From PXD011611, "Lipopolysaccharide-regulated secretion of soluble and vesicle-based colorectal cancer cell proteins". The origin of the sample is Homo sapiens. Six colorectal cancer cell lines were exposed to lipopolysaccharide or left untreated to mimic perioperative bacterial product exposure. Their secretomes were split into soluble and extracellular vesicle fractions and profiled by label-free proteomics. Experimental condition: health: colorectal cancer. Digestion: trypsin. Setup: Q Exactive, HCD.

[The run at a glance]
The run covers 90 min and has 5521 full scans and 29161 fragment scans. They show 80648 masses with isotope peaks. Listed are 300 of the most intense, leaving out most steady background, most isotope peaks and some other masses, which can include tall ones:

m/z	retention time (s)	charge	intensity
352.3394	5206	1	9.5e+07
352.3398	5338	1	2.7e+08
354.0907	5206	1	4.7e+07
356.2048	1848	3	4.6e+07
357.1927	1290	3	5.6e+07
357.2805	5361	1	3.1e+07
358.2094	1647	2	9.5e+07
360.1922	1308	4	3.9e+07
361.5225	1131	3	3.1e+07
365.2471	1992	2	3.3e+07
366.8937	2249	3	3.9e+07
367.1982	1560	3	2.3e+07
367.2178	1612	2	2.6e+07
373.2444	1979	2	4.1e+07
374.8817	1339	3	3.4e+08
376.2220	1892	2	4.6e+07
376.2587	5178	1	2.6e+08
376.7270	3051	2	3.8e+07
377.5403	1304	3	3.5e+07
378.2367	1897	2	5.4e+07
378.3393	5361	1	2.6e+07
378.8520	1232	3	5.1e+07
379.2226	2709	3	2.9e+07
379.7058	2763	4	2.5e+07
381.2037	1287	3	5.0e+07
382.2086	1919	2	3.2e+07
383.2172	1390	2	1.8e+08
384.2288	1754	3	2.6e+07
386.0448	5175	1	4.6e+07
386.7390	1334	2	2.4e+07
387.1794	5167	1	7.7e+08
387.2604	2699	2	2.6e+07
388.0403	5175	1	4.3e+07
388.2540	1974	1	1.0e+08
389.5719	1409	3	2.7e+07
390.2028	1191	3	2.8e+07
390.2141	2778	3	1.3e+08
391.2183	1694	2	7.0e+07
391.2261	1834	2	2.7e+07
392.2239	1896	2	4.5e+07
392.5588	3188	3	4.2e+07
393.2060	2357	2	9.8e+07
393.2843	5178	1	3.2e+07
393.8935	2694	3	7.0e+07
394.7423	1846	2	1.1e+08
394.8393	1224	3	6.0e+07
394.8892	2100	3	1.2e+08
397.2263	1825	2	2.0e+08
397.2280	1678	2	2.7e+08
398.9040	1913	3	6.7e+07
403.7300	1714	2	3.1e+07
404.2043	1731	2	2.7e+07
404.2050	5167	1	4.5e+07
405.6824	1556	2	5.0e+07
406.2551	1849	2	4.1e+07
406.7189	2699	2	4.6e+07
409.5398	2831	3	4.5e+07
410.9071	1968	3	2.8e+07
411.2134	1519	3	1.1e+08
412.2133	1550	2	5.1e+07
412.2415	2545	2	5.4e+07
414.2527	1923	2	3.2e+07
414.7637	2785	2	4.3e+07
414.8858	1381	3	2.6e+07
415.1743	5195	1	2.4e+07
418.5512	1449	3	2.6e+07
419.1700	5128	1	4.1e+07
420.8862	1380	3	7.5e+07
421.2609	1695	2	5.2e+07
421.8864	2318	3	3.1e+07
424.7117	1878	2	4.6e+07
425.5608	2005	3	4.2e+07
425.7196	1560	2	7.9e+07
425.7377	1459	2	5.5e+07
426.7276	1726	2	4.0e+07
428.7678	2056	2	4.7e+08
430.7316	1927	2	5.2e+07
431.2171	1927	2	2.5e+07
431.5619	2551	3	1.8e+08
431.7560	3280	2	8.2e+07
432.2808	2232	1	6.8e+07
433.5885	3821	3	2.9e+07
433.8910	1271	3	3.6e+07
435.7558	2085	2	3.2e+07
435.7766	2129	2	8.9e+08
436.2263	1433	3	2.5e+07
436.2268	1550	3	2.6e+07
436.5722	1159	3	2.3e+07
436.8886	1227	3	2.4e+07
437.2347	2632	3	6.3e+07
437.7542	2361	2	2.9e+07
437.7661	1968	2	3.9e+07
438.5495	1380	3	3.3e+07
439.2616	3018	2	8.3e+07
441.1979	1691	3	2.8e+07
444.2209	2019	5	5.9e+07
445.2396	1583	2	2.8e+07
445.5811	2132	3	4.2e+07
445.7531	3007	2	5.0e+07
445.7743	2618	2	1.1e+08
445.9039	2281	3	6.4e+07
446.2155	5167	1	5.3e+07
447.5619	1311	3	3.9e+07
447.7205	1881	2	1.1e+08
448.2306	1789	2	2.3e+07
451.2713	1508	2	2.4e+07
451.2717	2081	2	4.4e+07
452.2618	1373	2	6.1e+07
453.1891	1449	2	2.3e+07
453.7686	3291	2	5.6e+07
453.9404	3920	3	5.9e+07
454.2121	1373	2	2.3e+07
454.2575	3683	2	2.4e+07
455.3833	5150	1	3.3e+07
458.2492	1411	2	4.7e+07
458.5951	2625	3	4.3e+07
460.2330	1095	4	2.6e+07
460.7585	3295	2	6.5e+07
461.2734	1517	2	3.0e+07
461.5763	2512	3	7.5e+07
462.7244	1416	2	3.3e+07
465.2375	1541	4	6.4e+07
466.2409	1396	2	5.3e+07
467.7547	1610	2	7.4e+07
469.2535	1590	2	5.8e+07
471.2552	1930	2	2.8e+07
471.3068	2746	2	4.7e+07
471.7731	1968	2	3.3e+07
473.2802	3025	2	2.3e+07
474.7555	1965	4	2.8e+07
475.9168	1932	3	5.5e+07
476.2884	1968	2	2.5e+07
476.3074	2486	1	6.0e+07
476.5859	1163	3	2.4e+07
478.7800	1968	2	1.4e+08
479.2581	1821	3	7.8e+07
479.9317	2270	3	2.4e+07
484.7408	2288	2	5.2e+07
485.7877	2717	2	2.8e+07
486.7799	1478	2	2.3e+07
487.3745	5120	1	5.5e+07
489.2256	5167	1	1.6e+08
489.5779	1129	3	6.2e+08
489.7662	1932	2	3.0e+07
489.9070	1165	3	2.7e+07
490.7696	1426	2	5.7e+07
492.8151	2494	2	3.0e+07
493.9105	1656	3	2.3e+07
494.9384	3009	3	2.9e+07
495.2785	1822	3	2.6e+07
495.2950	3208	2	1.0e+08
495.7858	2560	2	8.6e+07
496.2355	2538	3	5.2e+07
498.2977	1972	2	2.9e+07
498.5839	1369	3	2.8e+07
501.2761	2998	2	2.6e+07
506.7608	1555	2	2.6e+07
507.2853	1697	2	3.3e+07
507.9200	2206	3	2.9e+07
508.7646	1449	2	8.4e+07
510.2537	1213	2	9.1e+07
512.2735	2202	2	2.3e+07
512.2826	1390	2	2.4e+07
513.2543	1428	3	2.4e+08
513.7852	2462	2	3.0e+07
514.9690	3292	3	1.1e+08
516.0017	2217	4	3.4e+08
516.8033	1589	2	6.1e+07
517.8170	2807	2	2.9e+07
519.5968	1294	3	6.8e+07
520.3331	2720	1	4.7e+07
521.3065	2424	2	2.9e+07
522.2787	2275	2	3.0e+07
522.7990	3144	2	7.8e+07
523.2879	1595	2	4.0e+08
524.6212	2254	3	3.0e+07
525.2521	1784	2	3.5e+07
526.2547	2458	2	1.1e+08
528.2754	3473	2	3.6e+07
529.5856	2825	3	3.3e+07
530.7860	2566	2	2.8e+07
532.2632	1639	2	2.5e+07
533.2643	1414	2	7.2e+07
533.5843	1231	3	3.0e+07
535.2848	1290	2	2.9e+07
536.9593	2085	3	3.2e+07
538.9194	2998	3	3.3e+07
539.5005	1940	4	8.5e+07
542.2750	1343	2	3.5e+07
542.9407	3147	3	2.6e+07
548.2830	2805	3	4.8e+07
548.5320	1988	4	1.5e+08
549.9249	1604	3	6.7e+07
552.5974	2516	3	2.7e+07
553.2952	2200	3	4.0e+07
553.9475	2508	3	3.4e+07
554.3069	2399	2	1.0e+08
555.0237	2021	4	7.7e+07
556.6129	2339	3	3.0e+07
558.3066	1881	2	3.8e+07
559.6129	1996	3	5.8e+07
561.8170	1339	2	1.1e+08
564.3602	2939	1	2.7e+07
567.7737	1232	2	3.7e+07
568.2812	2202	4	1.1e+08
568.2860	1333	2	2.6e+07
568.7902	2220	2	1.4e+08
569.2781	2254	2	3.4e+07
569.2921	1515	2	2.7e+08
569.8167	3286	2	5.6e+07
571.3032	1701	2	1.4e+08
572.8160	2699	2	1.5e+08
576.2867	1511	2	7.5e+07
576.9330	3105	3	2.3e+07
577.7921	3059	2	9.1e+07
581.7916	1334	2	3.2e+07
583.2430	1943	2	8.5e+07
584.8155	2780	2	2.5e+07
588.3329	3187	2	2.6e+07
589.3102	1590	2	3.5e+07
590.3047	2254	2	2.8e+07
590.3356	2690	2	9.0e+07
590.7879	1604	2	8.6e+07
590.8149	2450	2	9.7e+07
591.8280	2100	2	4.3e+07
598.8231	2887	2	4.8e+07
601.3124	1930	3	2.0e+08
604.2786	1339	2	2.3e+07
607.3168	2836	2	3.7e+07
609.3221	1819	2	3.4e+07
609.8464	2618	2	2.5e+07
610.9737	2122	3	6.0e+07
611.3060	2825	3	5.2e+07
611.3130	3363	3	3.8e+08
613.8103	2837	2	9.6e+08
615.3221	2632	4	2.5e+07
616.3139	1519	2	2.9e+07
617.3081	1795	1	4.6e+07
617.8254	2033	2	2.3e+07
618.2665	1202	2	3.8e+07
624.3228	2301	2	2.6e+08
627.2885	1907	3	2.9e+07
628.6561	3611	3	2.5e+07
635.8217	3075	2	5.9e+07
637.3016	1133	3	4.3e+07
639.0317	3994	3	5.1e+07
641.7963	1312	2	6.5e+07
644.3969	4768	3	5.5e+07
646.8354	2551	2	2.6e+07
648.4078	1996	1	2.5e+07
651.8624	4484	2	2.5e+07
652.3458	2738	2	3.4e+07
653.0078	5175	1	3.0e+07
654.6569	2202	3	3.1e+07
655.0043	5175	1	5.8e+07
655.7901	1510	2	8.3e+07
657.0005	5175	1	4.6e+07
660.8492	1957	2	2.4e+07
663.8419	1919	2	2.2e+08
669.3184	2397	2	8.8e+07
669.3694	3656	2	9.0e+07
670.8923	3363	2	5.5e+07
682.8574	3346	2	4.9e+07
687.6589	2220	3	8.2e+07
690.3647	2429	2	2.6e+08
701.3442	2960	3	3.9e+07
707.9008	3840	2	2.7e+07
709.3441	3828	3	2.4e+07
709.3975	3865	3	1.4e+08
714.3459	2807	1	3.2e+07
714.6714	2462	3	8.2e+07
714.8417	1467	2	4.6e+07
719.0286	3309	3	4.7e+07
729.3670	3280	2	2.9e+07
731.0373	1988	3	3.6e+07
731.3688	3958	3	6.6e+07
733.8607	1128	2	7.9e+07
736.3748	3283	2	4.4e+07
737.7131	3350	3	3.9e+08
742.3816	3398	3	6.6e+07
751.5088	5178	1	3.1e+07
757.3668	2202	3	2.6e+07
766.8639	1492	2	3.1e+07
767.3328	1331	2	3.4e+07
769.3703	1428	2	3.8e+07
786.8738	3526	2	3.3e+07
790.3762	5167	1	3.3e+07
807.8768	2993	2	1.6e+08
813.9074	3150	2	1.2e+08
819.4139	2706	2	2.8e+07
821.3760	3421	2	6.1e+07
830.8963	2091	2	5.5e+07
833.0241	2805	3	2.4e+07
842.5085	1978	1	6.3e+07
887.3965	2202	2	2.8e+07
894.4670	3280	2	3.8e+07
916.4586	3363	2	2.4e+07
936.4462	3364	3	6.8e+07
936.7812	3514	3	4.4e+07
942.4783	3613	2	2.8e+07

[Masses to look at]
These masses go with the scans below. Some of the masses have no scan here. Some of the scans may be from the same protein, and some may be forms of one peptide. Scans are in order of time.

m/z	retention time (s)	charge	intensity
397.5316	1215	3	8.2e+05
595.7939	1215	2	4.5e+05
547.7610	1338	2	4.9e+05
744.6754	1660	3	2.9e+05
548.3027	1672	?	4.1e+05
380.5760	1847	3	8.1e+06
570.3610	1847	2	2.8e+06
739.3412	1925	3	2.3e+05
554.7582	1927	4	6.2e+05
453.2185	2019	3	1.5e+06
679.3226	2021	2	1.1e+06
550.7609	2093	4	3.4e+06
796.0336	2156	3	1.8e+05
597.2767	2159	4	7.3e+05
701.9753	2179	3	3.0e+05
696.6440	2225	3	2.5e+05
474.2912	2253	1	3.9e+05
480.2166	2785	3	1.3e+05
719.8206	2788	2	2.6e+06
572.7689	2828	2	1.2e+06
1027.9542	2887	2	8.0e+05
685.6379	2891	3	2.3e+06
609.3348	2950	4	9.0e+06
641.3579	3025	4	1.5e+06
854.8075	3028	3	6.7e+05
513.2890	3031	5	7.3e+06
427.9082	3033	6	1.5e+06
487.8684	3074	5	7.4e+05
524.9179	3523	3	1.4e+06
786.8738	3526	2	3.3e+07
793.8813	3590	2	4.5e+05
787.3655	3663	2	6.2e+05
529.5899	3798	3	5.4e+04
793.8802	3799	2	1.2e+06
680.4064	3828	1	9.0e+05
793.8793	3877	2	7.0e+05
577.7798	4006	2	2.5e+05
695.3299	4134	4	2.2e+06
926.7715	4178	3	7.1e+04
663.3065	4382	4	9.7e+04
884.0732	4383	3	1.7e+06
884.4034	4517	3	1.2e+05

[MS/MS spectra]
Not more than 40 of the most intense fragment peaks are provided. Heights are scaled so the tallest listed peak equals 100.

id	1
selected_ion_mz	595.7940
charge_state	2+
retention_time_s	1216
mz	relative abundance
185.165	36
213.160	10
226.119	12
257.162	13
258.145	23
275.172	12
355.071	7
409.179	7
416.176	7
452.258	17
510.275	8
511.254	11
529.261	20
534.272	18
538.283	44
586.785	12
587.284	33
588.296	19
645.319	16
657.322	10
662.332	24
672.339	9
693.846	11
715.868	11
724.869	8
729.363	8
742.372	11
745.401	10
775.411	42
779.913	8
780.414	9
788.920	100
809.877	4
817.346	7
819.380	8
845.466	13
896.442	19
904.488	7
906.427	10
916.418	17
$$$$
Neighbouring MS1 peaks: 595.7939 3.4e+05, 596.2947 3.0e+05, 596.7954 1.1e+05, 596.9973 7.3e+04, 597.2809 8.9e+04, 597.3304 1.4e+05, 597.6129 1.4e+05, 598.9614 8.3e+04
Plausible peptides:
  DGDKLQC(+57.02)VQK (high, 99%)
Explained peaks: y2-H2O (257.162) | y2-NH3 (258.145) | y2 (275.172) | b7(2+) (409.179) | b4 (416.176) | y7(2+) (452.258) | b5-H2O (511.254) | b5 (529.261) | y4 (534.272) | y9(2+) (538.283) | precursor-H2O(2+) (586.785) | precursor-NH3(2+) (587.284) | b6 (657.322) | y5 (662.332) | y6 (775.411) | b7 (817.346) | b8 (916.418)

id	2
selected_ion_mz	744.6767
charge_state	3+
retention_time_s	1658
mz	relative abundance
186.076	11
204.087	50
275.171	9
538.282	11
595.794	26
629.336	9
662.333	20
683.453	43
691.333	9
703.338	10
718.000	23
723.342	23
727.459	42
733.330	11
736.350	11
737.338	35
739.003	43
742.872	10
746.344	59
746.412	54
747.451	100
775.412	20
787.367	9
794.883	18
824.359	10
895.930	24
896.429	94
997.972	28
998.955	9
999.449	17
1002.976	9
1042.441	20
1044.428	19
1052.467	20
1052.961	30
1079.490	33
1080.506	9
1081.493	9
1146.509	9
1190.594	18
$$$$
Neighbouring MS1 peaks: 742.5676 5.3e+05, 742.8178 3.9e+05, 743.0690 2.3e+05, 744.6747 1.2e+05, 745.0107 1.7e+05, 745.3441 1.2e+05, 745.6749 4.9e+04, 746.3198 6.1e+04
Plausible peptides:
  KC(+57.02)M(+15.99)TTVSW(+31.99)DGDKLQC(+57.02)VQK (low, 40%)
  anything else (low, 60%)
Explained peaks: y2 (275.171) | y9(2+) (538.282) | y10(2+) (595.794) | y5 (662.333) | precursor-CH4SO(3+) (723.342) | b6 (737.338) | precursor-NH3(3+) (739.003) | y6 (775.412) | b7 (824.359) | b8 (1042.441) | y17(2+) (1052.467) | y17(2+)+i (1052.961) | y10 (1190.594)

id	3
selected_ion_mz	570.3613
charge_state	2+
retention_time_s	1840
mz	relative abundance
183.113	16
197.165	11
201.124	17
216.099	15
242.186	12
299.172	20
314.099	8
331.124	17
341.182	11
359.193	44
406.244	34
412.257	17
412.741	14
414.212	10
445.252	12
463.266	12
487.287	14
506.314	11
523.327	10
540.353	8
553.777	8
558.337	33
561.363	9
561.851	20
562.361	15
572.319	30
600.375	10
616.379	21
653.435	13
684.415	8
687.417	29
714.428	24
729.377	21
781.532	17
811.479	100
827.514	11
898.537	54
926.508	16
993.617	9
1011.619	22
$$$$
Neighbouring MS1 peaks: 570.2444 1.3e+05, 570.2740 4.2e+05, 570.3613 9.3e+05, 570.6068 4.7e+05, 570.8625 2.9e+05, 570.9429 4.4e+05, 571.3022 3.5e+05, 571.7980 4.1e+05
Plausible peptides:
  KIANLLKPDK (high, 99%)
Explained peaks: b2 (242.186) | int. IAN (299.172) | y3-H2O (341.182) | y3 (359.193) | int. IANL (412.257) | y4 (487.287) | y9(2+) (506.314) | b5-NH3 (523.327) | b5 (540.353) | precursor-H2O(2+) (561.363) | precursor-NH3(2+) (561.851) | y5 (600.375) | b6 (653.435) | b7 (781.532) | y8 (898.537) | b9 (993.617) | y9 (1011.619)
Probable co-eluting peptide: TNDPGVLQAAR/2 at m/z 571.30, with b2 (216.099) | b3 (331.124) | y4 (445.252) | y5 (558.337) | y7 (714.428) | y8 (811.479) | y9 (926.508)

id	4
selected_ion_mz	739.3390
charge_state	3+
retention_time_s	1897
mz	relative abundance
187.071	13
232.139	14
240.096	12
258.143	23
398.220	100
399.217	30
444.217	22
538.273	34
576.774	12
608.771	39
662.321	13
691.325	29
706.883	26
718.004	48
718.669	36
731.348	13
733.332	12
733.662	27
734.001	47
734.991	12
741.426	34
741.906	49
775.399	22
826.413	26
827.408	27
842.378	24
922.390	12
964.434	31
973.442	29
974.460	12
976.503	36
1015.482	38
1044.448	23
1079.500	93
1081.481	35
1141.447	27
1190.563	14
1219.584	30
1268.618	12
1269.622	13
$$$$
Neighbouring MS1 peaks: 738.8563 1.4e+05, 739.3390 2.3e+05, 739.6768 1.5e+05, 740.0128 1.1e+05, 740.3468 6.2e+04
Plausible peptides:
  KC(+57.02)MTTVSW(+31.99)DGDKLQC(+57.02)VQK (very low, 20%)
  KC(+57.02)M(+31.99)TTVSWDGDKLQC(+57.02)VQK (very low, 20%)
  anything else (low, 60%)
Same sequence; the site is what is uncertain.
Explained peaks (top candidate): y2-NH3 (258.143) | y9(2+) (538.273) | y5 (662.321) | precursor-H2O(3+) (733.332) | precursor-NH3(3+) (733.662) | precursor-NH3(3+)+i (734.001) | y6 (775.399) | y16(2+) (964.434) | y17(2+) (1044.448) | b9 (1141.447) | y10 (1190.563)

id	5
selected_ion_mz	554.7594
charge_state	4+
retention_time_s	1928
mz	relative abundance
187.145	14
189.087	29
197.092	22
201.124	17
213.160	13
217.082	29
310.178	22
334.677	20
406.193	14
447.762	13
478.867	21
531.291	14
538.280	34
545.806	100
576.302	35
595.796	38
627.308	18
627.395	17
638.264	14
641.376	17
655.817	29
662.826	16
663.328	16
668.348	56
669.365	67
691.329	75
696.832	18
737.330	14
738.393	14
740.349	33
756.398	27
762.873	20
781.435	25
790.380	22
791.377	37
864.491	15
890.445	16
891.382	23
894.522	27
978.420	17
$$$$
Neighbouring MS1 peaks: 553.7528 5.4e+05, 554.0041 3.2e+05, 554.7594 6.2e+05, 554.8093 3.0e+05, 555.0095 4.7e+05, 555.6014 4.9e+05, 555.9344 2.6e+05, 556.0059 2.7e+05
Plausible peptides:
  KC(+57.02)M(+15.99)TTVSW(+15.99)DGDKLQC(+57.02)VQK (low, 40%)
  anything else (low, 60%)
Explained peaks: y9(2+) (538.280) | y10(2+) (595.796) | b5 (638.264) | y11(2+) (696.832) | b6 (737.330) | y12(2+) (740.349)

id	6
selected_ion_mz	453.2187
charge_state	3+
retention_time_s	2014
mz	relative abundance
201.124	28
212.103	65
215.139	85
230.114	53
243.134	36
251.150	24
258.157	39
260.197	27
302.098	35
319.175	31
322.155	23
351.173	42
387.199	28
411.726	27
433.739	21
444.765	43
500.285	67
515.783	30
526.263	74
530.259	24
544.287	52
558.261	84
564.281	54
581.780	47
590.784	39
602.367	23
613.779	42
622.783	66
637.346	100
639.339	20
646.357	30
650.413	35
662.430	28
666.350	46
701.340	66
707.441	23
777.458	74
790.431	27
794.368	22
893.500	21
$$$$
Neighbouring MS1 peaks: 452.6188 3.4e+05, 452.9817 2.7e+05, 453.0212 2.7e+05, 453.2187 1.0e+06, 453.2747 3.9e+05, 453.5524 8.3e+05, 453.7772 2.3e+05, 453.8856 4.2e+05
Plausible peptides:
  IEGDELHLEM(+15.99)R (high, 99%)
Explained peaks: a2 (215.139) | b2 (243.134) | y2-CH4SO (258.157) | int. EGD (302.098) | y5-CH4SO(2+) (319.175) | y2 (322.155) | y5(2+) (351.173) | y3-CH4SO (387.199) | y4-CH4SO (500.285) | y9-CH4SO(2+) (526.263) | y9(2+) (558.261) | y4 (564.281) | y10-CH4SO(2+) (590.784) | y10-H2O(2+) (613.779) | y10(2+) (622.783) | y5-CH4SO (637.346) | y5 (701.340) | b7 (794.368)

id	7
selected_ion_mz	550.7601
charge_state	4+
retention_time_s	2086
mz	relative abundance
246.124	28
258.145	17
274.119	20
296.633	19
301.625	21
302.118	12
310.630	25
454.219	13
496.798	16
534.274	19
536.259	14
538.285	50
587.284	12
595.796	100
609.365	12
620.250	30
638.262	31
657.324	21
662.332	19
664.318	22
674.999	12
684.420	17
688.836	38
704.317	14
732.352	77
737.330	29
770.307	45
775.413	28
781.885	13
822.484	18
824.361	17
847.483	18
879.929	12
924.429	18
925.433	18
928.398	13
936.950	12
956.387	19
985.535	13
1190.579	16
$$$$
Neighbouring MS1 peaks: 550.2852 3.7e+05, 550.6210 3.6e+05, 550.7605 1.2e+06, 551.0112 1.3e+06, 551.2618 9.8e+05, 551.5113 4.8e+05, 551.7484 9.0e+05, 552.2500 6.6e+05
Against scan 1, the neutral mass is about 1009.44 Da heavier. Recurring here: that scan's y4, y5, y6 and y9(2+).
Plausible peptides:
  KC(+57.02)M(+15.99)TTVSWDGDKLQC(+57.02)VQK (fairly high, 90%)
Explained peaks: int. SW-CO (246.124) | y2-NH3 (258.145) | int. SW (274.119) | b5-H2O(2+) (310.630) | y4 (534.274) | y9(2+) (538.285) | y10-NH3(2+) (587.284) | y10(2+) (595.796) | b5-H2O (620.250) | b5 (638.262) | y5 (662.332) | y11(2+) (688.836) | b12-H2O(2+) (704.317) | y12(2+) (732.352) | b6 (737.330) | y6 (775.413) | y13(2+) (781.885) | b7 (824.361) | y10 (1190.579)

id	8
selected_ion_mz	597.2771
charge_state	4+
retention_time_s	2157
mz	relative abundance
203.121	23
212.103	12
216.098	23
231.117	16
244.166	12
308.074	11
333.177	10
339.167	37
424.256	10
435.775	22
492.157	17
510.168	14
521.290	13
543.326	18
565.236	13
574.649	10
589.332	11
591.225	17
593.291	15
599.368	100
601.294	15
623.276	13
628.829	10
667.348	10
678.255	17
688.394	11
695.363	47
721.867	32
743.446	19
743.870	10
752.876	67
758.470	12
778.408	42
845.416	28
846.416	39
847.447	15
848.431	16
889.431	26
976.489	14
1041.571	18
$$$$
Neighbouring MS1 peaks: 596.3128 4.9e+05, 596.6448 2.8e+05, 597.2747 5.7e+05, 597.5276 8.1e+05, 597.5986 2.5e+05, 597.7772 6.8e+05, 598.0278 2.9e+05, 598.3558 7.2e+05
Plausible peptides:
  C(+57.02)M(+15.99)TTVSWDGDKLQC(+57.02)VQKGEK (high, 99%)
Explained peaks: b2 (308.074) | y3 (333.177) | b4-H2O (492.157) | b4 (510.168) | y5 (589.332) | b5-H2O (591.225) | y15(3+) (593.291) | b6-H2O (678.255) | y6 (688.394) | y12(2+) (695.363) | y13-H2O(2+) (743.870) | y13(2+) (752.876) | y7 (848.431) | y15(2+) (889.431) | y8 (976.489)

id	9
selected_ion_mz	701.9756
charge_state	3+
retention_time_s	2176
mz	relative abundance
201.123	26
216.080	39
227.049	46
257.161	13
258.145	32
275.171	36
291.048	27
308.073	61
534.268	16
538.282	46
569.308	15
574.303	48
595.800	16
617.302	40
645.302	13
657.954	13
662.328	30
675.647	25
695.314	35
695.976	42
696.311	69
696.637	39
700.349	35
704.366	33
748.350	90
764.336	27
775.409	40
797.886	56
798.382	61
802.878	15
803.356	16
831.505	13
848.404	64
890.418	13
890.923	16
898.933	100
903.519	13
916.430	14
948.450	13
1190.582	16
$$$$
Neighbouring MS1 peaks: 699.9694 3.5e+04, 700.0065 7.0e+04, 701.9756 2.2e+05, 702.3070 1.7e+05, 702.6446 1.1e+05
Against scan 7, the neutral mass is about 96.11 Da lighter. Recurring here: scan 7's y4, y5, y6, y9(2+), y10 and y10(2+).
Plausible peptides:
  C(+57.02)M(+15.99)TTVSW(+31.99)DGDKLQC(+57.02)VQK (fairly high, 90%)
Explained peaks: int. TV (201.123) | y2-H2O (257.161) | y2-NH3 (258.145) | y2 (275.171) | b2 (308.073) | y4 (534.268) | y9(2+) (538.282) | y10(2+) (595.800) | y5-NH3 (645.302) | y5 (662.328) | precursor-H2O(3+) (695.976) | precursor-NH3(3+) (696.311) | y12(2+) (748.350) | y6 (775.409) | y13(2+) (797.886) | y13(2+)+i (798.382) | y14(2+) (848.404) | y15-NH3(2+) (890.418) | y15-NH3(2+)+i (890.923) | y15(2+) (898.933) | y7 (903.519) | y10 (1190.582)

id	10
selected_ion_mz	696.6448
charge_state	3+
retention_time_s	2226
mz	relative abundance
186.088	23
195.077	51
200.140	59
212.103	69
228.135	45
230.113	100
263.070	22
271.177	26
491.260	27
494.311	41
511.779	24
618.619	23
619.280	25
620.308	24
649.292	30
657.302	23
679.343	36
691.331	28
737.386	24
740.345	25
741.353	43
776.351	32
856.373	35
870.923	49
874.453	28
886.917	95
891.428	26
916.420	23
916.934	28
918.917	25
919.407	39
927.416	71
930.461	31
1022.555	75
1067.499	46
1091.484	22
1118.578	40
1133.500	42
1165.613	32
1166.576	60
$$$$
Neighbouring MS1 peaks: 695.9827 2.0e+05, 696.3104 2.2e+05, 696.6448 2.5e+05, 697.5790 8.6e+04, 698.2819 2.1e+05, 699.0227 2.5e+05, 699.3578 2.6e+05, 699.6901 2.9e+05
Plausible peptides: none found

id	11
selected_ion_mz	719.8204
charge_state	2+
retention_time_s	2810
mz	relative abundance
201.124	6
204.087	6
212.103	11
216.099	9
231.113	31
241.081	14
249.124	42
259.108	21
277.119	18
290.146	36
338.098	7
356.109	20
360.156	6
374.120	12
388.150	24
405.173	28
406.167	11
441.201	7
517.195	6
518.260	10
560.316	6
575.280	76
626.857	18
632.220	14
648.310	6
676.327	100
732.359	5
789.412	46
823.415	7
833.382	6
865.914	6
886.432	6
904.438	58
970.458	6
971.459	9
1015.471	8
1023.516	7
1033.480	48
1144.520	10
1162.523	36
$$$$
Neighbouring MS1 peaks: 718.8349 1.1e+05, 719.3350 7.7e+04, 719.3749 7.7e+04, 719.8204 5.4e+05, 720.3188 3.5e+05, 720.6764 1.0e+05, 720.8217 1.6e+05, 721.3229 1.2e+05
Plausible peptides:
  EFEEDLTGIDDR (high, 99%)
Explained peaks: a2 (249.124) | b2-H2O (259.108) | b2 (277.119) | y2 (290.146) | int. EED-H2O (356.109) | int. EED (374.120) | b3-H2O (388.150) | y3 (405.173) | b4-H2O (517.195) | y4 (518.260) | y5 (575.280) | b5-H2O (632.220) | y6 (676.327) | y7 (789.412) | y8-H2O (886.432) | y8 (904.438) | y9-H2O (1015.471) | y9 (1033.480) | y10-H2O (1144.520) | y10 (1162.523)

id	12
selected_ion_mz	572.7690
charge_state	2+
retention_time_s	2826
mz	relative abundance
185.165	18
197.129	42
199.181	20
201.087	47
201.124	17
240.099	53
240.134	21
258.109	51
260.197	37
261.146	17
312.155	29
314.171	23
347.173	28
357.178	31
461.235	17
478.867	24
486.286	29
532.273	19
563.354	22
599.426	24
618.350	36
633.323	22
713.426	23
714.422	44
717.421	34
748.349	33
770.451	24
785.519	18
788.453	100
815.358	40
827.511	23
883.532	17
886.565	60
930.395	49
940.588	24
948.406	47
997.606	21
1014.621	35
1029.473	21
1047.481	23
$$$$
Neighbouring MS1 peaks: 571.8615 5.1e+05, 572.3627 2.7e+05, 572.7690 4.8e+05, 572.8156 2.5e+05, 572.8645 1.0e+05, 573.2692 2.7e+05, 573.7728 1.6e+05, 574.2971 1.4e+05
Plausible peptides:
  PVDFTGYW(+31.99)K (very low, 35%)
  anything else (medium, 65%)
Explained peaks: b2 (197.129) | b3 (312.155) | y2-H2O (347.173) | y6-H2O (815.358) | y7-H2O (930.395) | y7 (948.406) | y8-H2O (1029.473) | y8 (1047.481)

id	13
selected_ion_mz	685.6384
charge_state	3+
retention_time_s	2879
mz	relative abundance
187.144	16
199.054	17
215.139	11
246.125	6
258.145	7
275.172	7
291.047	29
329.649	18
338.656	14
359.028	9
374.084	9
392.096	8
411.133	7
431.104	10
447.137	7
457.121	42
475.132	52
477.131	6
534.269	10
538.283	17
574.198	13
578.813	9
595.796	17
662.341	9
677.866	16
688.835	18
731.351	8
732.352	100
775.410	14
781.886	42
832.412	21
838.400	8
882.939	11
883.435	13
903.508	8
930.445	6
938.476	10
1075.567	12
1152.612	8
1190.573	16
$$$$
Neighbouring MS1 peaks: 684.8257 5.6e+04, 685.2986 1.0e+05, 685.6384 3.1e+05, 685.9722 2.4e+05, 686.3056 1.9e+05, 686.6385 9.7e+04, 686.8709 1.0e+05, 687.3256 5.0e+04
Against scan 9, this peptide measures about 49.01 Da lighter. Shared peaks include that scan's y2, y4, y6, y7, y9(2+), y10 and y10(2+).
Plausible peptides:
  C(+39.99)M(+15.99)TTVSWDGDKLQC(+57.02)VQK (fairly high, 90%)
Explained peaks: y2-NH3 (258.145) | y2 (275.172) | b2 (291.047) | b3-H2O (374.084) | b3 (392.096) | b4-H2O (475.132) | y4 (534.269) | y9(2+) (538.283) | b5-H2O (574.198) | y10(2+) (595.796) | y11(2+) (688.835) | y12(2+) (732.352) | y6 (775.410) | y13(2+) (781.886) | y14(2+) (832.412) | y15(2+) (882.939) | y15(2+)+i (883.435) | y7 (903.508) | y9 (1075.567) | y10 (1190.573)

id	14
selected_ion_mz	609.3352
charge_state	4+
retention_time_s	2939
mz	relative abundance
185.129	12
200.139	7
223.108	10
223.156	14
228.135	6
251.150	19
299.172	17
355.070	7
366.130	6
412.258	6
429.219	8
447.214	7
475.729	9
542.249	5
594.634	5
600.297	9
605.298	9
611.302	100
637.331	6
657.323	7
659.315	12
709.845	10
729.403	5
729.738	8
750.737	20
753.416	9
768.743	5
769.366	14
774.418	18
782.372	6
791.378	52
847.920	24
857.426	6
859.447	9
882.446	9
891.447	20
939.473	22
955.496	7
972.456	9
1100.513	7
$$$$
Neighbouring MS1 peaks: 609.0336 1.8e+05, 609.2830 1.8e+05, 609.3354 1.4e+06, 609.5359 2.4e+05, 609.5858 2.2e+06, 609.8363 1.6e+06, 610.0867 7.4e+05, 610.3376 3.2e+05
Plausible peptides:
  IANLLKPDKEIVQDGDHM(+15.99)IIR (high, 99%)
Explained peaks: b2 (185.129) | b3 (299.172) | b4 (412.258) | y7(2+) (429.219) | y9-NH3(2+) (542.249) | y15(3+) (594.634) | y10(2+) (600.297) | y16(3+) (637.331) | y19(3+) (750.737) | y20(3+) (774.418) | y7 (857.426) | y15-CH4SO(2+) (859.447) | y15-H2O(2+) (882.446) | y15(2+) (891.447) | y16(2+) (955.496) | y8 (972.456) | y9 (1100.513)

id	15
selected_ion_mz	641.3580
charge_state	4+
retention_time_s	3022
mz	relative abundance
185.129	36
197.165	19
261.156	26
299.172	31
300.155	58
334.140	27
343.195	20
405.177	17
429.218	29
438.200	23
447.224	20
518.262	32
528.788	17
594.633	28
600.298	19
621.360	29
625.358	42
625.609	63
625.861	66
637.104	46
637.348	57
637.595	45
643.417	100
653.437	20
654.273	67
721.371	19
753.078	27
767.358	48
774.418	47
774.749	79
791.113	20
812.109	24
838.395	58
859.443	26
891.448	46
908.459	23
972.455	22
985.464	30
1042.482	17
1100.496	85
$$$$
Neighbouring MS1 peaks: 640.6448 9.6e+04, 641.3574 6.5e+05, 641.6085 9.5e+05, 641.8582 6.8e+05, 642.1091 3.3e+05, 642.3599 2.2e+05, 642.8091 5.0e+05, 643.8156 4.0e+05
Against scan 14, this peptide measures about 128.09 Da heavier. Recurring here: scan 14's y7(2+), y8, y10(2+), y15(2+), y15(3+) and y20(3+).
Plausible peptides:
  KIANLLKPDKEIVQDGDHM(+15.99)IIR (fairly high, 90%)
Explained peaks: int. IAN (299.172) | y5(2+) (343.195) | y7(2+) (429.218) | y15(3+) (594.633) | y10(2+) (600.298) | precursor-CH4SO(4+) (625.358) | precursor-CH4SO(4+)+i (625.609) | precursor-CH4SO(4+)+2i (625.861) | precursor-NH3(4+) (637.104) | b6 (653.437) | y12(2+) (721.371) | y20(3+) (774.418) | y20(3+)+i (774.749) | y21(3+) (812.109) | y15-CH4SO(2+) (859.443) | y15(2+) (891.448) | y8-CH4SO (908.459) | y8 (972.455)

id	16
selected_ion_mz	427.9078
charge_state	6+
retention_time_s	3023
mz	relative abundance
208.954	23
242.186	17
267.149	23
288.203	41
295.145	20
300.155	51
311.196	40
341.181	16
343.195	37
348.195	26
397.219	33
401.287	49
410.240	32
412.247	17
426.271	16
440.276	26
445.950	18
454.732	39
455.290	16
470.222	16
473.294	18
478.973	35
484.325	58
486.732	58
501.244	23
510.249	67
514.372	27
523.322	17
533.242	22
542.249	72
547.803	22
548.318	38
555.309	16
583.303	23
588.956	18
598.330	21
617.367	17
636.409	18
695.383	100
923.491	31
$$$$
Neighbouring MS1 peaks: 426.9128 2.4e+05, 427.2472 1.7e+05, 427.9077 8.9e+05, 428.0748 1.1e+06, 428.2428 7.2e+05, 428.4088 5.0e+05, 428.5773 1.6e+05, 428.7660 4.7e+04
Plausible peptides:
  KIANLLKPDKEIVQDGDHM(+15.99)IIR (fairly high, 90%)
Explained peaks: b2 (242.186) | y2 (288.203) | y5-CH4SO(2+) (311.196) | int. KPD (341.181) | y5(2+) (343.195) | y3 (401.287) | b4-NH3 (410.240) | y8-CH4SO(2+) (454.732) | int. PDKE (470.222) | y4-CH4SO (484.325) | y8(2+) (486.732) | b5-NH3 (523.322) | y9-NH3(2+) (542.249) | y4 (548.318) | b11-NH3(2+) (617.367) | b6-NH3 (636.409)

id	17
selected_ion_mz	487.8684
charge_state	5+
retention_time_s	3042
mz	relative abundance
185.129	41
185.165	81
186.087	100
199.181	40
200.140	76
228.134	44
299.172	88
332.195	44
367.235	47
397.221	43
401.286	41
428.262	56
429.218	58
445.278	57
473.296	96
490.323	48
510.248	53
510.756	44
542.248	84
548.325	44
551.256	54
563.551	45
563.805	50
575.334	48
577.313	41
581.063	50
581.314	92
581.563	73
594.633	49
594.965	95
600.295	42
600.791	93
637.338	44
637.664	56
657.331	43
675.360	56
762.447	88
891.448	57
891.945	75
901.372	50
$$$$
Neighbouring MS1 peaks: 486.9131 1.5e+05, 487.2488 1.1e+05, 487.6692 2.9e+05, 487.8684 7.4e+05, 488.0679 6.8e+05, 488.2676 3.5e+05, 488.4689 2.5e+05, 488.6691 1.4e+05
Against scan 14, this peptide measures about 0.99 Da heavier. Shared peaks include that scan's b2, b3 and y7(2+). Shifted by that mass, divided by the ion's charge: scan 14's y10(2+) to 600.791, y15(2+) to 891.945, y15(3+) to 594.965, y16(3+) to 637.664.
Plausible peptides:
  IANLLKPDKEIVQ(+0.98)DGDHM(+15.99)IIR (medium, 65%)
  IANLLKPDKEIVQDGDHM(+15.99)IIR picked at isotope +1 (very low, 30%)
The 1 Da shift has two readings: isotope or deamidation.
Explained peaks (top candidate): b2 (185.129) | b3 (299.172) | b7-NH3(2+) (367.235) | y7-CH4SO(2+) (397.221) | y3 (401.286) | y7(2+) (429.218) | y9-H2O(2+) (542.248) | y4 (548.325) | y9(2+) (551.256) | y15(3+) (594.965) | y10(2+) (600.791) | y16(3+) (637.664) | y11(2+) (657.331) | y17(3+) (675.360) | y15(2+) (891.945)

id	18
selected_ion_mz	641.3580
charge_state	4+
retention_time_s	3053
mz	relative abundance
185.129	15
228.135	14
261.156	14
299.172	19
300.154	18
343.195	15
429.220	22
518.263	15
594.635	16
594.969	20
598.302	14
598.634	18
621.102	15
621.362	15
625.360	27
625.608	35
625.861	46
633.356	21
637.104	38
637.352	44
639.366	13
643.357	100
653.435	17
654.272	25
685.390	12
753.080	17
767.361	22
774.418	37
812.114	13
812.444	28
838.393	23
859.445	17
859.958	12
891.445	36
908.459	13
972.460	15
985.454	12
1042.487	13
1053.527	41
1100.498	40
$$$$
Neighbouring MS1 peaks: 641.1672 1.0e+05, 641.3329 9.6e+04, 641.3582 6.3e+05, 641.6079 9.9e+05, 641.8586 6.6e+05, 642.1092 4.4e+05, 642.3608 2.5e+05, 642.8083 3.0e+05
The same precursor as scan 15. Shared peaks include scan 15's b6, y5(2+), y7(2+), y8, y15(2+), y15(3+), y20(3+) and y21(3+).
Plausible peptides:
  KIANLLKPDKEIVQDGDHM(+15.99)IIR (fairly high, 90%)
Explained peaks: int. IAN (299.172) | y5(2+) (343.195) | y7(2+) (429.220) | y15(3+) (594.635) | y15(3+)+i (594.969) | precursor-CH4SO(4+) (625.360) | precursor-CH4SO(4+)+i (625.608) | precursor-CH4SO(4+)+2i (625.861) | precursor-NH3(4+) (637.104) | precursor-NH3(4+)+i (637.352) | b6 (653.435) | y5 (685.390) | y20(3+) (774.418) | y21(3+) (812.114) | y21(3+)+i (812.444) | y15-CH4SO(2+) (859.445) | y15(2+) (891.445) | y8-CH4SO (908.459) | y8 (972.460)

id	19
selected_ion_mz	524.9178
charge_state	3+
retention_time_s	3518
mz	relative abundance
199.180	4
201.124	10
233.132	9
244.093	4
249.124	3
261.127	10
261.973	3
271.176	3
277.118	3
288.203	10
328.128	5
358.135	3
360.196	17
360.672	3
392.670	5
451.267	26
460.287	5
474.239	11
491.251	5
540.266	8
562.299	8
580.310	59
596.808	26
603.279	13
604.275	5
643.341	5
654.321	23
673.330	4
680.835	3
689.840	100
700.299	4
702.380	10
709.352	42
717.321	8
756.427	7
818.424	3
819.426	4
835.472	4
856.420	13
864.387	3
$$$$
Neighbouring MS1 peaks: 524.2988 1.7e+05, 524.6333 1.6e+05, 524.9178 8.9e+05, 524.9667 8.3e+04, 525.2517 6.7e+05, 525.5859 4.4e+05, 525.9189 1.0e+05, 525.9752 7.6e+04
Plausible peptides:
  M(+15.99)LVNENFEEYLR (high, 99%)
Explained peaks: a2 (233.132) | int. NE (244.093) | int. FE-CO (249.124) | b2 (261.127) | y2-NH3 (271.176) | int. FE (277.118) | y2 (288.203) | int. NEN (358.135) | b3 (360.196) | y3 (451.267) | b4 (474.239) | y4-H2O (562.299) | y4 (580.310) | b5 (603.279) | b6-NH3 (700.299) | y5 (709.352) | b6 (717.321) | y6 (856.420) | b7 (864.387)

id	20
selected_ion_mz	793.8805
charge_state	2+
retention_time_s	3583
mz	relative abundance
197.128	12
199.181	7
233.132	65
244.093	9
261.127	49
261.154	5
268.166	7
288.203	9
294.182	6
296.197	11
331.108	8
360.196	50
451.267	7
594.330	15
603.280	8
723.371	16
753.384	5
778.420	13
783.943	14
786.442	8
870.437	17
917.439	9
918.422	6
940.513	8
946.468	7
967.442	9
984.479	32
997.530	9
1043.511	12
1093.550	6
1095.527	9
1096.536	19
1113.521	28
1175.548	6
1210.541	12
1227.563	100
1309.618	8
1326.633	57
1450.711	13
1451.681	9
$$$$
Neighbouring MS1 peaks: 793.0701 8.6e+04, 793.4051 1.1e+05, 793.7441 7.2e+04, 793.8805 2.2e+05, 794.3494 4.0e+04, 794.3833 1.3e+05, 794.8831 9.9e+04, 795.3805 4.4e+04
Compared with scan 19, this peptide measures about 14.01 Da heavier. Recurring here: that scan's b2, b3, b5, y2 and y3. Moved by the same mass: scan 19's y4 to 594.330, y5 to 723.371, y6 to 870.437.
Plausible peptides:
  M(+15.99)LVNENFEE(+14.02)YLR (fairly high, 85%)
  anything else (very low, 15%)
Explained peaks: b2-CH4SO (197.128) | a2 (233.132) | int. NE (244.093) | b2 (261.127) | y2 (288.203) | b3-CH4SO (296.197) | b3 (360.196) | y3 (451.267) | y4 (594.330) | b5 (603.280) | y5 (723.371) | y6 (870.437) | y7 (984.479) | y8 (1113.521) | y9-NH3 (1210.541) | y9 (1227.563) | y10-NH3 (1309.618) | y10 (1326.633)

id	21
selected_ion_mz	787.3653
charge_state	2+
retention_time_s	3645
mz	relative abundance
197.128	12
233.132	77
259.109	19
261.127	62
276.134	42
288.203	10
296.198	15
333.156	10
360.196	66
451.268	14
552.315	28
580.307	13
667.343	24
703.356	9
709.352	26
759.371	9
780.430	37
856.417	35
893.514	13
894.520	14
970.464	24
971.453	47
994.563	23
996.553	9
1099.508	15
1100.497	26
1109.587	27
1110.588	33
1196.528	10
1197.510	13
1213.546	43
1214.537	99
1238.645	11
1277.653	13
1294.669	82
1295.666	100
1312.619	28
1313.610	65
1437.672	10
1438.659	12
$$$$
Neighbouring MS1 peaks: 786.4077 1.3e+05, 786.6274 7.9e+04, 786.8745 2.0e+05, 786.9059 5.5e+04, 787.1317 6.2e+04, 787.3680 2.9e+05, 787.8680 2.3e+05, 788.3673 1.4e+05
Against scan 19, the neutral mass is about 0.98 Da heavier. The peaks in common include scan 19's b2, b3, y2, y3, y4, y5 and y6.
Plausible peptides:
  M(+15.99)LVNEN(+0.98)FEEYLR (medium, 75%)
  M(+15.99)LVN(+0.98)ENFEEYLR (very low, 20%)
Same sequence; the site is what is uncertain.
Explained peaks (top candidate): b2-CH4SO (197.128) | a2 (233.132) | b2 (261.127) | y2 (288.203) | b3-CH4SO (296.198) | b3 (360.196) | y3 (451.268) | y4 (580.307) | y5 (709.352) | y6 (856.417) | y7 (971.453) | y8 (1100.497) | y9-H2O (1196.528) | y9-NH3 (1197.510) | y9 (1214.537) | y10 (1313.610)

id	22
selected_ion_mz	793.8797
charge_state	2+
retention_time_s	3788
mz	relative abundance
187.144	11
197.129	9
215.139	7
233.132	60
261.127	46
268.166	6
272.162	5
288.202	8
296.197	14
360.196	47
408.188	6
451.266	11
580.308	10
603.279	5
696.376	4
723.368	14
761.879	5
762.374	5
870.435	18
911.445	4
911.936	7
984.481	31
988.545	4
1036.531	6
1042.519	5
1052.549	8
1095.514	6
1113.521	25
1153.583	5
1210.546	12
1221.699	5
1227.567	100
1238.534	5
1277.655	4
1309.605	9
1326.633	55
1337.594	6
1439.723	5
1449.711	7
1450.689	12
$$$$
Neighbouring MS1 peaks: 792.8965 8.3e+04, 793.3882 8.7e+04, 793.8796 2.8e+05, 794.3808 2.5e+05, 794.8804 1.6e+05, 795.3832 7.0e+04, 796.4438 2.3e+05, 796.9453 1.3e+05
The same precursor as scan 20, but 3 min later. A modification may sit on another residue here, which would move the fragments between the two sites. Recurring here: that scan's y2, y3, y5, y6, y7, y8, y9 and y10.
Plausible peptides:
  M(+15.99)LVNENFE(+14.02)EYLR (fairly high, 85%)
  anything else (very low, 15%)
Explained peaks: b2-CH4SO (197.129) | a2 (233.132) | b2 (261.127) | y2 (288.202) | b3-CH4SO (296.197) | b3 (360.196) | y3 (451.266) | y4 (580.308) | b5 (603.279) | y5 (723.368) | precursor-CH4SO(2+) (761.879) | precursor-CH4SO(2+)+i (762.374) | y6 (870.435) | y7 (984.481) | y8-H2O (1095.514) | y8 (1113.521) | y9-NH3 (1210.546) | y9 (1227.567) | y10-NH3 (1309.605) | y10 (1326.633) | y11 (1439.723)

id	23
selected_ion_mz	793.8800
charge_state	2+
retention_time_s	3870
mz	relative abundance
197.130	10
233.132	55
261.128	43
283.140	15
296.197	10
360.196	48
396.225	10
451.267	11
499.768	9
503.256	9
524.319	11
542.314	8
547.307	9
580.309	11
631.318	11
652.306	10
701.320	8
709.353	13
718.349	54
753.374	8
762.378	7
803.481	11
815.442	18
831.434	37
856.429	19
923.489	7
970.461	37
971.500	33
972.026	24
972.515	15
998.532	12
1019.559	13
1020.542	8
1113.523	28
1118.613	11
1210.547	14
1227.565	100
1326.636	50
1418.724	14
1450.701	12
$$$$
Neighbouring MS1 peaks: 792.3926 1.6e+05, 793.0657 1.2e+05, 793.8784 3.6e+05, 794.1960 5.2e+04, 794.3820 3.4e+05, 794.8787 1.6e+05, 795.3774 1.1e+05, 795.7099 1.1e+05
Same precursor as scan 22. A modification may sit on another residue here, which would move the fragments between the two sites. The peaks in common include that scan's b2, b3, y3, y4, y8, y9 and y10.
Plausible peptides:
  M(+15.99)LVNE(+14.02)NFEEYLR (fairly high, 90%)
Explained peaks: b2-CH4SO (197.130) | a2 (233.132) | b2 (261.128) | b3-CH4SO (296.197) | b3 (360.196) | y3 (451.267) | y4 (580.309) | y5 (709.353) | y6 (856.429) | y7 (970.461) | y8 (1113.523) | y9-NH3 (1210.547) | y9 (1227.565) | y10 (1326.636)

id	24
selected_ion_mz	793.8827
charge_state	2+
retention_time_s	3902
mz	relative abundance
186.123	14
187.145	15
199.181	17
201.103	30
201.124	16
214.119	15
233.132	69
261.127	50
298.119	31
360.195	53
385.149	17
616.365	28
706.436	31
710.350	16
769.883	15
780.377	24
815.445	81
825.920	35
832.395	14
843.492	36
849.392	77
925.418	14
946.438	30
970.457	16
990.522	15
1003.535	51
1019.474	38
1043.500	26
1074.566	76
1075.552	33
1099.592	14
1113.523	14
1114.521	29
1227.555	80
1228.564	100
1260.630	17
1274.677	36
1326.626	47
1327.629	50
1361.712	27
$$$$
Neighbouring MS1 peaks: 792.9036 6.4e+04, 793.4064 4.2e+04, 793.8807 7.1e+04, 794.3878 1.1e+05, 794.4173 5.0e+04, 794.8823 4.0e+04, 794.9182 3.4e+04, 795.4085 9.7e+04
Plausible peptides:
  M(+15.99)LVNE(+14.02)NFEEYLR (low, 40%)
  anything else (low, 60%)
Explained peaks: a2 (233.132) | b2 (261.127) | b3 (360.195) | y7 (970.457) | y8 (1113.523) | y9 (1227.555) | y9+i (1228.564) | y10 (1326.626) | y10+i (1327.629)

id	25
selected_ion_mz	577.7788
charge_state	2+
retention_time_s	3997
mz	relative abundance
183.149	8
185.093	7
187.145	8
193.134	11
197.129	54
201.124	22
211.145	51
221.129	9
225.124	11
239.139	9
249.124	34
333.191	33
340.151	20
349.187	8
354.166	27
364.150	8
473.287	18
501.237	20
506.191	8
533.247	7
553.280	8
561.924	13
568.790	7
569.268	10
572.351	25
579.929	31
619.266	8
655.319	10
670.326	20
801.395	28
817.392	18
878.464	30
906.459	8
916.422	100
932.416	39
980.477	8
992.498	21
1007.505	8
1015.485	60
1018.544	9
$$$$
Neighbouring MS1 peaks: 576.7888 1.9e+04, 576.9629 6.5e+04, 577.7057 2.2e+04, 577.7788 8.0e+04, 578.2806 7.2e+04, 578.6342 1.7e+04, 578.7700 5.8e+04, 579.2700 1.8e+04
Plausible peptides:
  (+42.01)-PVDFTGYWK (high, 99%)
Explained peaks: a2 (211.145) | b2-H2O (221.129) | b2 (239.139) | int. FT (249.124) | y2 (333.191) | b3 (354.166) | int. DFT (364.150) | b4 (501.237) | y4 (553.280) | precursor-NH3(2+) (569.268) | y6 (801.395) | y7 (916.422) | y8 (1015.485)

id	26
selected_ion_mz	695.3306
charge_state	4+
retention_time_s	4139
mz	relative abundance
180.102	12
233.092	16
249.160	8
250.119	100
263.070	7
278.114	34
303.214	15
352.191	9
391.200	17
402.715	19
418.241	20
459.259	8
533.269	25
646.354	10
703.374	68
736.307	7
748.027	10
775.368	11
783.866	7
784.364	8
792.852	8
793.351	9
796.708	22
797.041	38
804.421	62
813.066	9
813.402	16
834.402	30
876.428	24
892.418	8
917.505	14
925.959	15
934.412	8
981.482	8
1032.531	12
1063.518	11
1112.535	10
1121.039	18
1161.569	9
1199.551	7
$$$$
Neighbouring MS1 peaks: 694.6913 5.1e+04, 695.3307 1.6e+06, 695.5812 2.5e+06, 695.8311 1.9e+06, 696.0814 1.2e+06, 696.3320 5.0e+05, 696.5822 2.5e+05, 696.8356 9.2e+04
Plausible peptides:
  NYIM(+15.99)DFQVGKEFEEDLTGIDDRK (high, 99%)
Explained peaks: a2 (250.119) | int. M(+15.99)D (263.070) | b2 (278.114) | y2 (303.214) | y6(2+) (352.191) | b3 (391.200) | y7(2+) (402.715) | y3 (418.241) | y8(2+) (459.259) | y4 (533.269) | y5 (646.354) | y6 (703.374) | y13(2+) (783.866) | y13(2+)+i (784.364) | y20(3+) (796.708) | y20(3+)+i (797.041) | y7 (804.421) | y21(3+) (834.402) | y15(2+) (876.428) | y8 (917.505) | y16(2+) (925.959) | y17-NH3(2+) (981.482) | y9 (1032.531) | y18(2+) (1063.518) | y19-NH3(2+) (1112.535) | y19(2+) (1121.039) | y10 (1161.569)

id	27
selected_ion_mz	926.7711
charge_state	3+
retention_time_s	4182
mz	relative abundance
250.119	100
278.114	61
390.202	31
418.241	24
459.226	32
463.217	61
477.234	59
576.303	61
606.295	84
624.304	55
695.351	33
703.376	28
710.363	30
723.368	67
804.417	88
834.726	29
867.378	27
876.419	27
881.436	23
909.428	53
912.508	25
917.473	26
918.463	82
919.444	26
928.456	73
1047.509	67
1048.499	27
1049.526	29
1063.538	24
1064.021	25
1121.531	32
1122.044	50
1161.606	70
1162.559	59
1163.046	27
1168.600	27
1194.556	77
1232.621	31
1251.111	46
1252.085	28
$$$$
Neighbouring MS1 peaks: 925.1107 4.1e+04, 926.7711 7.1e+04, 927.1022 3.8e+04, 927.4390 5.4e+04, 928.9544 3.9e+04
The same neutral mass as scan 26, in a different charge state. Shared peaks include that scan's b2, y3, y6, y7, y15(2+) and y18(2+).
Plausible peptides:
  NYIM(+15.99)DFQVGKEFEEDLTGIDDRK (fairly high, 90%)
Explained peaks: a2 (250.119) | b2 (278.114) | y3 (418.241) | y6 (703.376) | y7 (804.417) | y15(2+) (876.419) | y18(2+) (1063.538) | y20-CH4SO(2+) (1162.559) | y20(2+) (1194.556) | y21(2+) (1251.111)

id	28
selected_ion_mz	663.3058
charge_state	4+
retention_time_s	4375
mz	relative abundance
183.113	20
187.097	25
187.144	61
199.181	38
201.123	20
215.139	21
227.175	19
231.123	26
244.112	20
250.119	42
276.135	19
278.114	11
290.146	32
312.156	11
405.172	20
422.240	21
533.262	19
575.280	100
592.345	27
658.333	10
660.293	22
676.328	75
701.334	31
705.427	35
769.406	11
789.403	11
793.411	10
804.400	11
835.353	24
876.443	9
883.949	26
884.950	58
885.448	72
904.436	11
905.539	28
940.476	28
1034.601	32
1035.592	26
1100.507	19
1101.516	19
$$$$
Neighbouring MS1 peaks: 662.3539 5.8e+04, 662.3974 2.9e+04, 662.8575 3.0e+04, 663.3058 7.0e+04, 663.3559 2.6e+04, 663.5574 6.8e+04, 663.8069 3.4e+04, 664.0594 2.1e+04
Relative to scan 27, the neutral mass is about 128.10 Da lighter. Recurring here: scan 27's b2. Moved by the same mass: that scan's y3 to 290.146 (y2 here), y6 to 575.280 (y5 here), y7 to 676.328 (y6 here).
Plausible peptides:
  NYIM(+15.99)DFQVGKEFEEDLTGIDDR (fairly high, 90%)
Explained peaks: a2 (250.119) | b2 (278.114) | y2 (290.146) | y3 (405.172) | y5 (575.280) | y6 (676.328) | y7 (789.403) | y8 (904.436)

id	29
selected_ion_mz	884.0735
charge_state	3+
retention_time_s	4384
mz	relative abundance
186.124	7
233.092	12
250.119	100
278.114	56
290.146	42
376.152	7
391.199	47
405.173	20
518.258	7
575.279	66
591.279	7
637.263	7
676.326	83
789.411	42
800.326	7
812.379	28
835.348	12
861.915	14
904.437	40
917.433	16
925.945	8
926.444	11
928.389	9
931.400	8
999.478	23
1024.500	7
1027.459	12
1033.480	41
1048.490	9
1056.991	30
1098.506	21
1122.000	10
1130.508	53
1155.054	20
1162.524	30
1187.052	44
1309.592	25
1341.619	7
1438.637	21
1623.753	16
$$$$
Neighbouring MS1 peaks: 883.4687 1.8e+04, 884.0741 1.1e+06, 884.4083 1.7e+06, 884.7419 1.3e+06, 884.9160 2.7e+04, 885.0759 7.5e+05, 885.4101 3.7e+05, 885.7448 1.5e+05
The same neutral mass as scan 28, at another charge and at about the same time. Shared peaks include that scan's b2, y2, y3, y5, y6, y7 and y8.
Plausible peptides:
  NYIM(+15.99)DFQVGKEFEEDLTGIDDR (high, 99%)
Explained peaks: int. GK (186.124) | a2 (250.119) | b2 (278.114) | y2 (290.146) | int. IM(+15.99)D (376.152) | b3 (391.199) | y3 (405.173) | y4 (518.258) | y5 (575.279) | y6 (676.326) | y7 (789.411) | b6 (800.326) | y14(2+) (812.379) | y15(2+) (861.915) | y8 (904.437) | y16-NH3(2+) (917.433) | y16(2+) (925.945) | y16(2+)+i (926.444) | b7 (928.389) | b15(2+) (931.400) | y17(2+) (999.478) | b8 (1027.459) | y9 (1033.480) | y18(2+) (1056.991) | y19-CH4SO(2+) (1098.506) | y19-NH3(2+) (1122.000) | y19(2+) (1130.508) | y20-CH4SO(2+) (1155.054) | y10 (1162.524) | y20(2+) (1187.052) | y11 (1309.592) | b11 (1341.619) | y12 (1438.637) | y14 (1623.753)

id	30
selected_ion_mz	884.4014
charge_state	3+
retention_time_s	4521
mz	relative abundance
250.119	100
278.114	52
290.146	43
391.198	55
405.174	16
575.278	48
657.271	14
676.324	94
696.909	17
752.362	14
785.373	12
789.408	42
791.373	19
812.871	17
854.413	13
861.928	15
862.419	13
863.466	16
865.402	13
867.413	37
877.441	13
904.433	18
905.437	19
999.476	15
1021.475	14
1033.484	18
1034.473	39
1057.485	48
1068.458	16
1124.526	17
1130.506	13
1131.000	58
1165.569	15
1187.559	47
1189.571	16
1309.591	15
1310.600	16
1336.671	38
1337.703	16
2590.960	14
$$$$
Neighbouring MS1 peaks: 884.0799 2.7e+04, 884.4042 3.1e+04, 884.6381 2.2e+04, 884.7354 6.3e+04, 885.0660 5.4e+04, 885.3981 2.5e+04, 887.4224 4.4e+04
Plausible peptides:
  NYIM(+15.99)DFQ(+0.98)VGKEFEEDLTGIDDR (very low, 35%)
  NYIM(+15.99)DFQVGKEFEEDLTGIDDR picked at isotope +1 (very low, 5%)
  anything else (low, 60%)
The 1 Da shift has two readings: isotope or deamidation.
Explained peaks (top candidate): a2 (250.119) | b2 (278.114) | y2 (290.146) | b3 (391.198) | y3 (405.174) | y5 (575.278) | y6 (676.324) | y7 (789.408) | y8 (904.433) | y8+i (905.437) | y9 (1033.484) | y18(2+) (1057.485) | y19(2+) (1131.000) | y20(2+) (1187.559) | y11 (1309.591) | y11+i (1310.600)

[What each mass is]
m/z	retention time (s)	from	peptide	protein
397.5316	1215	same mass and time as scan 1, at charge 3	DGDKLQC(+57.02)VQK	RBP1
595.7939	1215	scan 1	DGDKLQC(+57.02)VQK	RBP1
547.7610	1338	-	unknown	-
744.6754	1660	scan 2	KC(+57.02)M(+15.99)TTVSW(+31.99)DGDKLQC(+57.02)VQK (only a guess)	RBP1, if the peptide is right
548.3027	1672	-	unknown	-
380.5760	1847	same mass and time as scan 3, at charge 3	KIANLLKPDK	RBP1
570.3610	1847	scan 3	KIANLLKPDK	RBP1
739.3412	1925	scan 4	KC(+57.02)MTTVSW(+31.99)DGDKLQC(+57.02)VQK (only a guess)	RBP1, if the peptide is right
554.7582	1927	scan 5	KC(+57.02)M(+15.99)TTVSW(+15.99)DGDKLQC(+57.02)VQK (only a guess)	RBP1, if the peptide is right
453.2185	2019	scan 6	IEGDELHLEM(+15.99)R	RBP1
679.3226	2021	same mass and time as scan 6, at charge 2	IEGDELHLEM(+15.99)R	RBP1
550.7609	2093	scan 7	KC(+57.02)M(+15.99)TTVSWDGDKLQC(+57.02)VQK	RBP1
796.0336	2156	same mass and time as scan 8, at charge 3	C(+57.02)M(+15.99)TTVSWDGDKLQC(+57.02)VQKGEK	RBP1
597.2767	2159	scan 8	C(+57.02)M(+15.99)TTVSWDGDKLQC(+57.02)VQKGEK	RBP1
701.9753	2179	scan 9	C(+57.02)M(+15.99)TTVSW(+31.99)DGDKLQC(+57.02)VQK	RBP1
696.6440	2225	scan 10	unknown	-
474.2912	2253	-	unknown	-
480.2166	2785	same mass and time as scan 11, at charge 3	EFEEDLTGIDDR	RBP1
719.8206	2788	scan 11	EFEEDLTGIDDR	RBP1
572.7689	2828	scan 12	PVDFTGYW(+31.99)K (only a guess)	RBP1, if the peptide is right
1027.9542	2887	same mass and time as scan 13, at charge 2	C(+39.99)M(+15.99)TTVSWDGDKLQC(+57.02)VQK	RBP1
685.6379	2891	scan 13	C(+39.99)M(+15.99)TTVSWDGDKLQC(+57.02)VQK	RBP1
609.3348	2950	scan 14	IANLLKPDKEIVQDGDHM(+15.99)IIR	RBP1
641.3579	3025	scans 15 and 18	KIANLLKPDKEIVQDGDHM(+15.99)IIR	RBP1
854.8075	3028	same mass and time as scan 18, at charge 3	KIANLLKPDKEIVQDGDHM(+15.99)IIR	RBP1
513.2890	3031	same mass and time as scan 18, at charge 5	KIANLLKPDKEIVQDGDHM(+15.99)IIR	RBP1
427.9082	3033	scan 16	KIANLLKPDKEIVQDGDHM(+15.99)IIR	RBP1
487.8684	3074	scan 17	IANLLKPDKEIVQ(+0.98)DGDHM(+15.99)IIR (uncertain)	RBP1
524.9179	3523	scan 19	M(+15.99)LVNENFEEYLR	RBP1
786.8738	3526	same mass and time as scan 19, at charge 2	M(+15.99)LVNENFEEYLR	RBP1
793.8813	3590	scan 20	M(+15.99)LVNENFEE(+14.02)YLR	RBP1
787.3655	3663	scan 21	M(+15.99)LVNEN(+0.98)FEEYLR (site uncertain)	RBP1
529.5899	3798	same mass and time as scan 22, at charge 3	M(+15.99)LVNENFE(+14.02)EYLR	RBP1
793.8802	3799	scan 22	M(+15.99)LVNENFE(+14.02)EYLR	RBP1
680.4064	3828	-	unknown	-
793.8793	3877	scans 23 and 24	M(+15.99)LVNE(+14.02)NFEEYLR	RBP1
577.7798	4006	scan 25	(+42.01)-PVDFTGYWK	RBP1
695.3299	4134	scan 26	NYIM(+15.99)DFQVGKEFEEDLTGIDDRK	RBP1
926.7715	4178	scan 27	NYIM(+15.99)DFQVGKEFEEDLTGIDDRK	RBP1
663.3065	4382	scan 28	NYIM(+15.99)DFQVGKEFEEDLTGIDDR	RBP1
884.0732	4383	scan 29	NYIM(+15.99)DFQVGKEFEEDLTGIDDR	RBP1
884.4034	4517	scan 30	NYIM(+15.99)DFQ(+0.98)VGKEFEEDLTGIDDR (only a guess)	RBP1, if the peptide is right

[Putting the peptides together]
- Scans 1, 3, 6, 7, 8, 9, 11, 13, 14, 15, 16, 17, 18, 19, 20, 21, 22, 23, 25, 26, 27, 28 and 29: 13 peptides of Retinol-binding protein 1 (RBP1, P09455). These scans cover residues 2-22, 32-53, 60-102 and 111-121 of its 135 residues. Scans 2, 4, 5, 12, 24 and 30 may belong here too.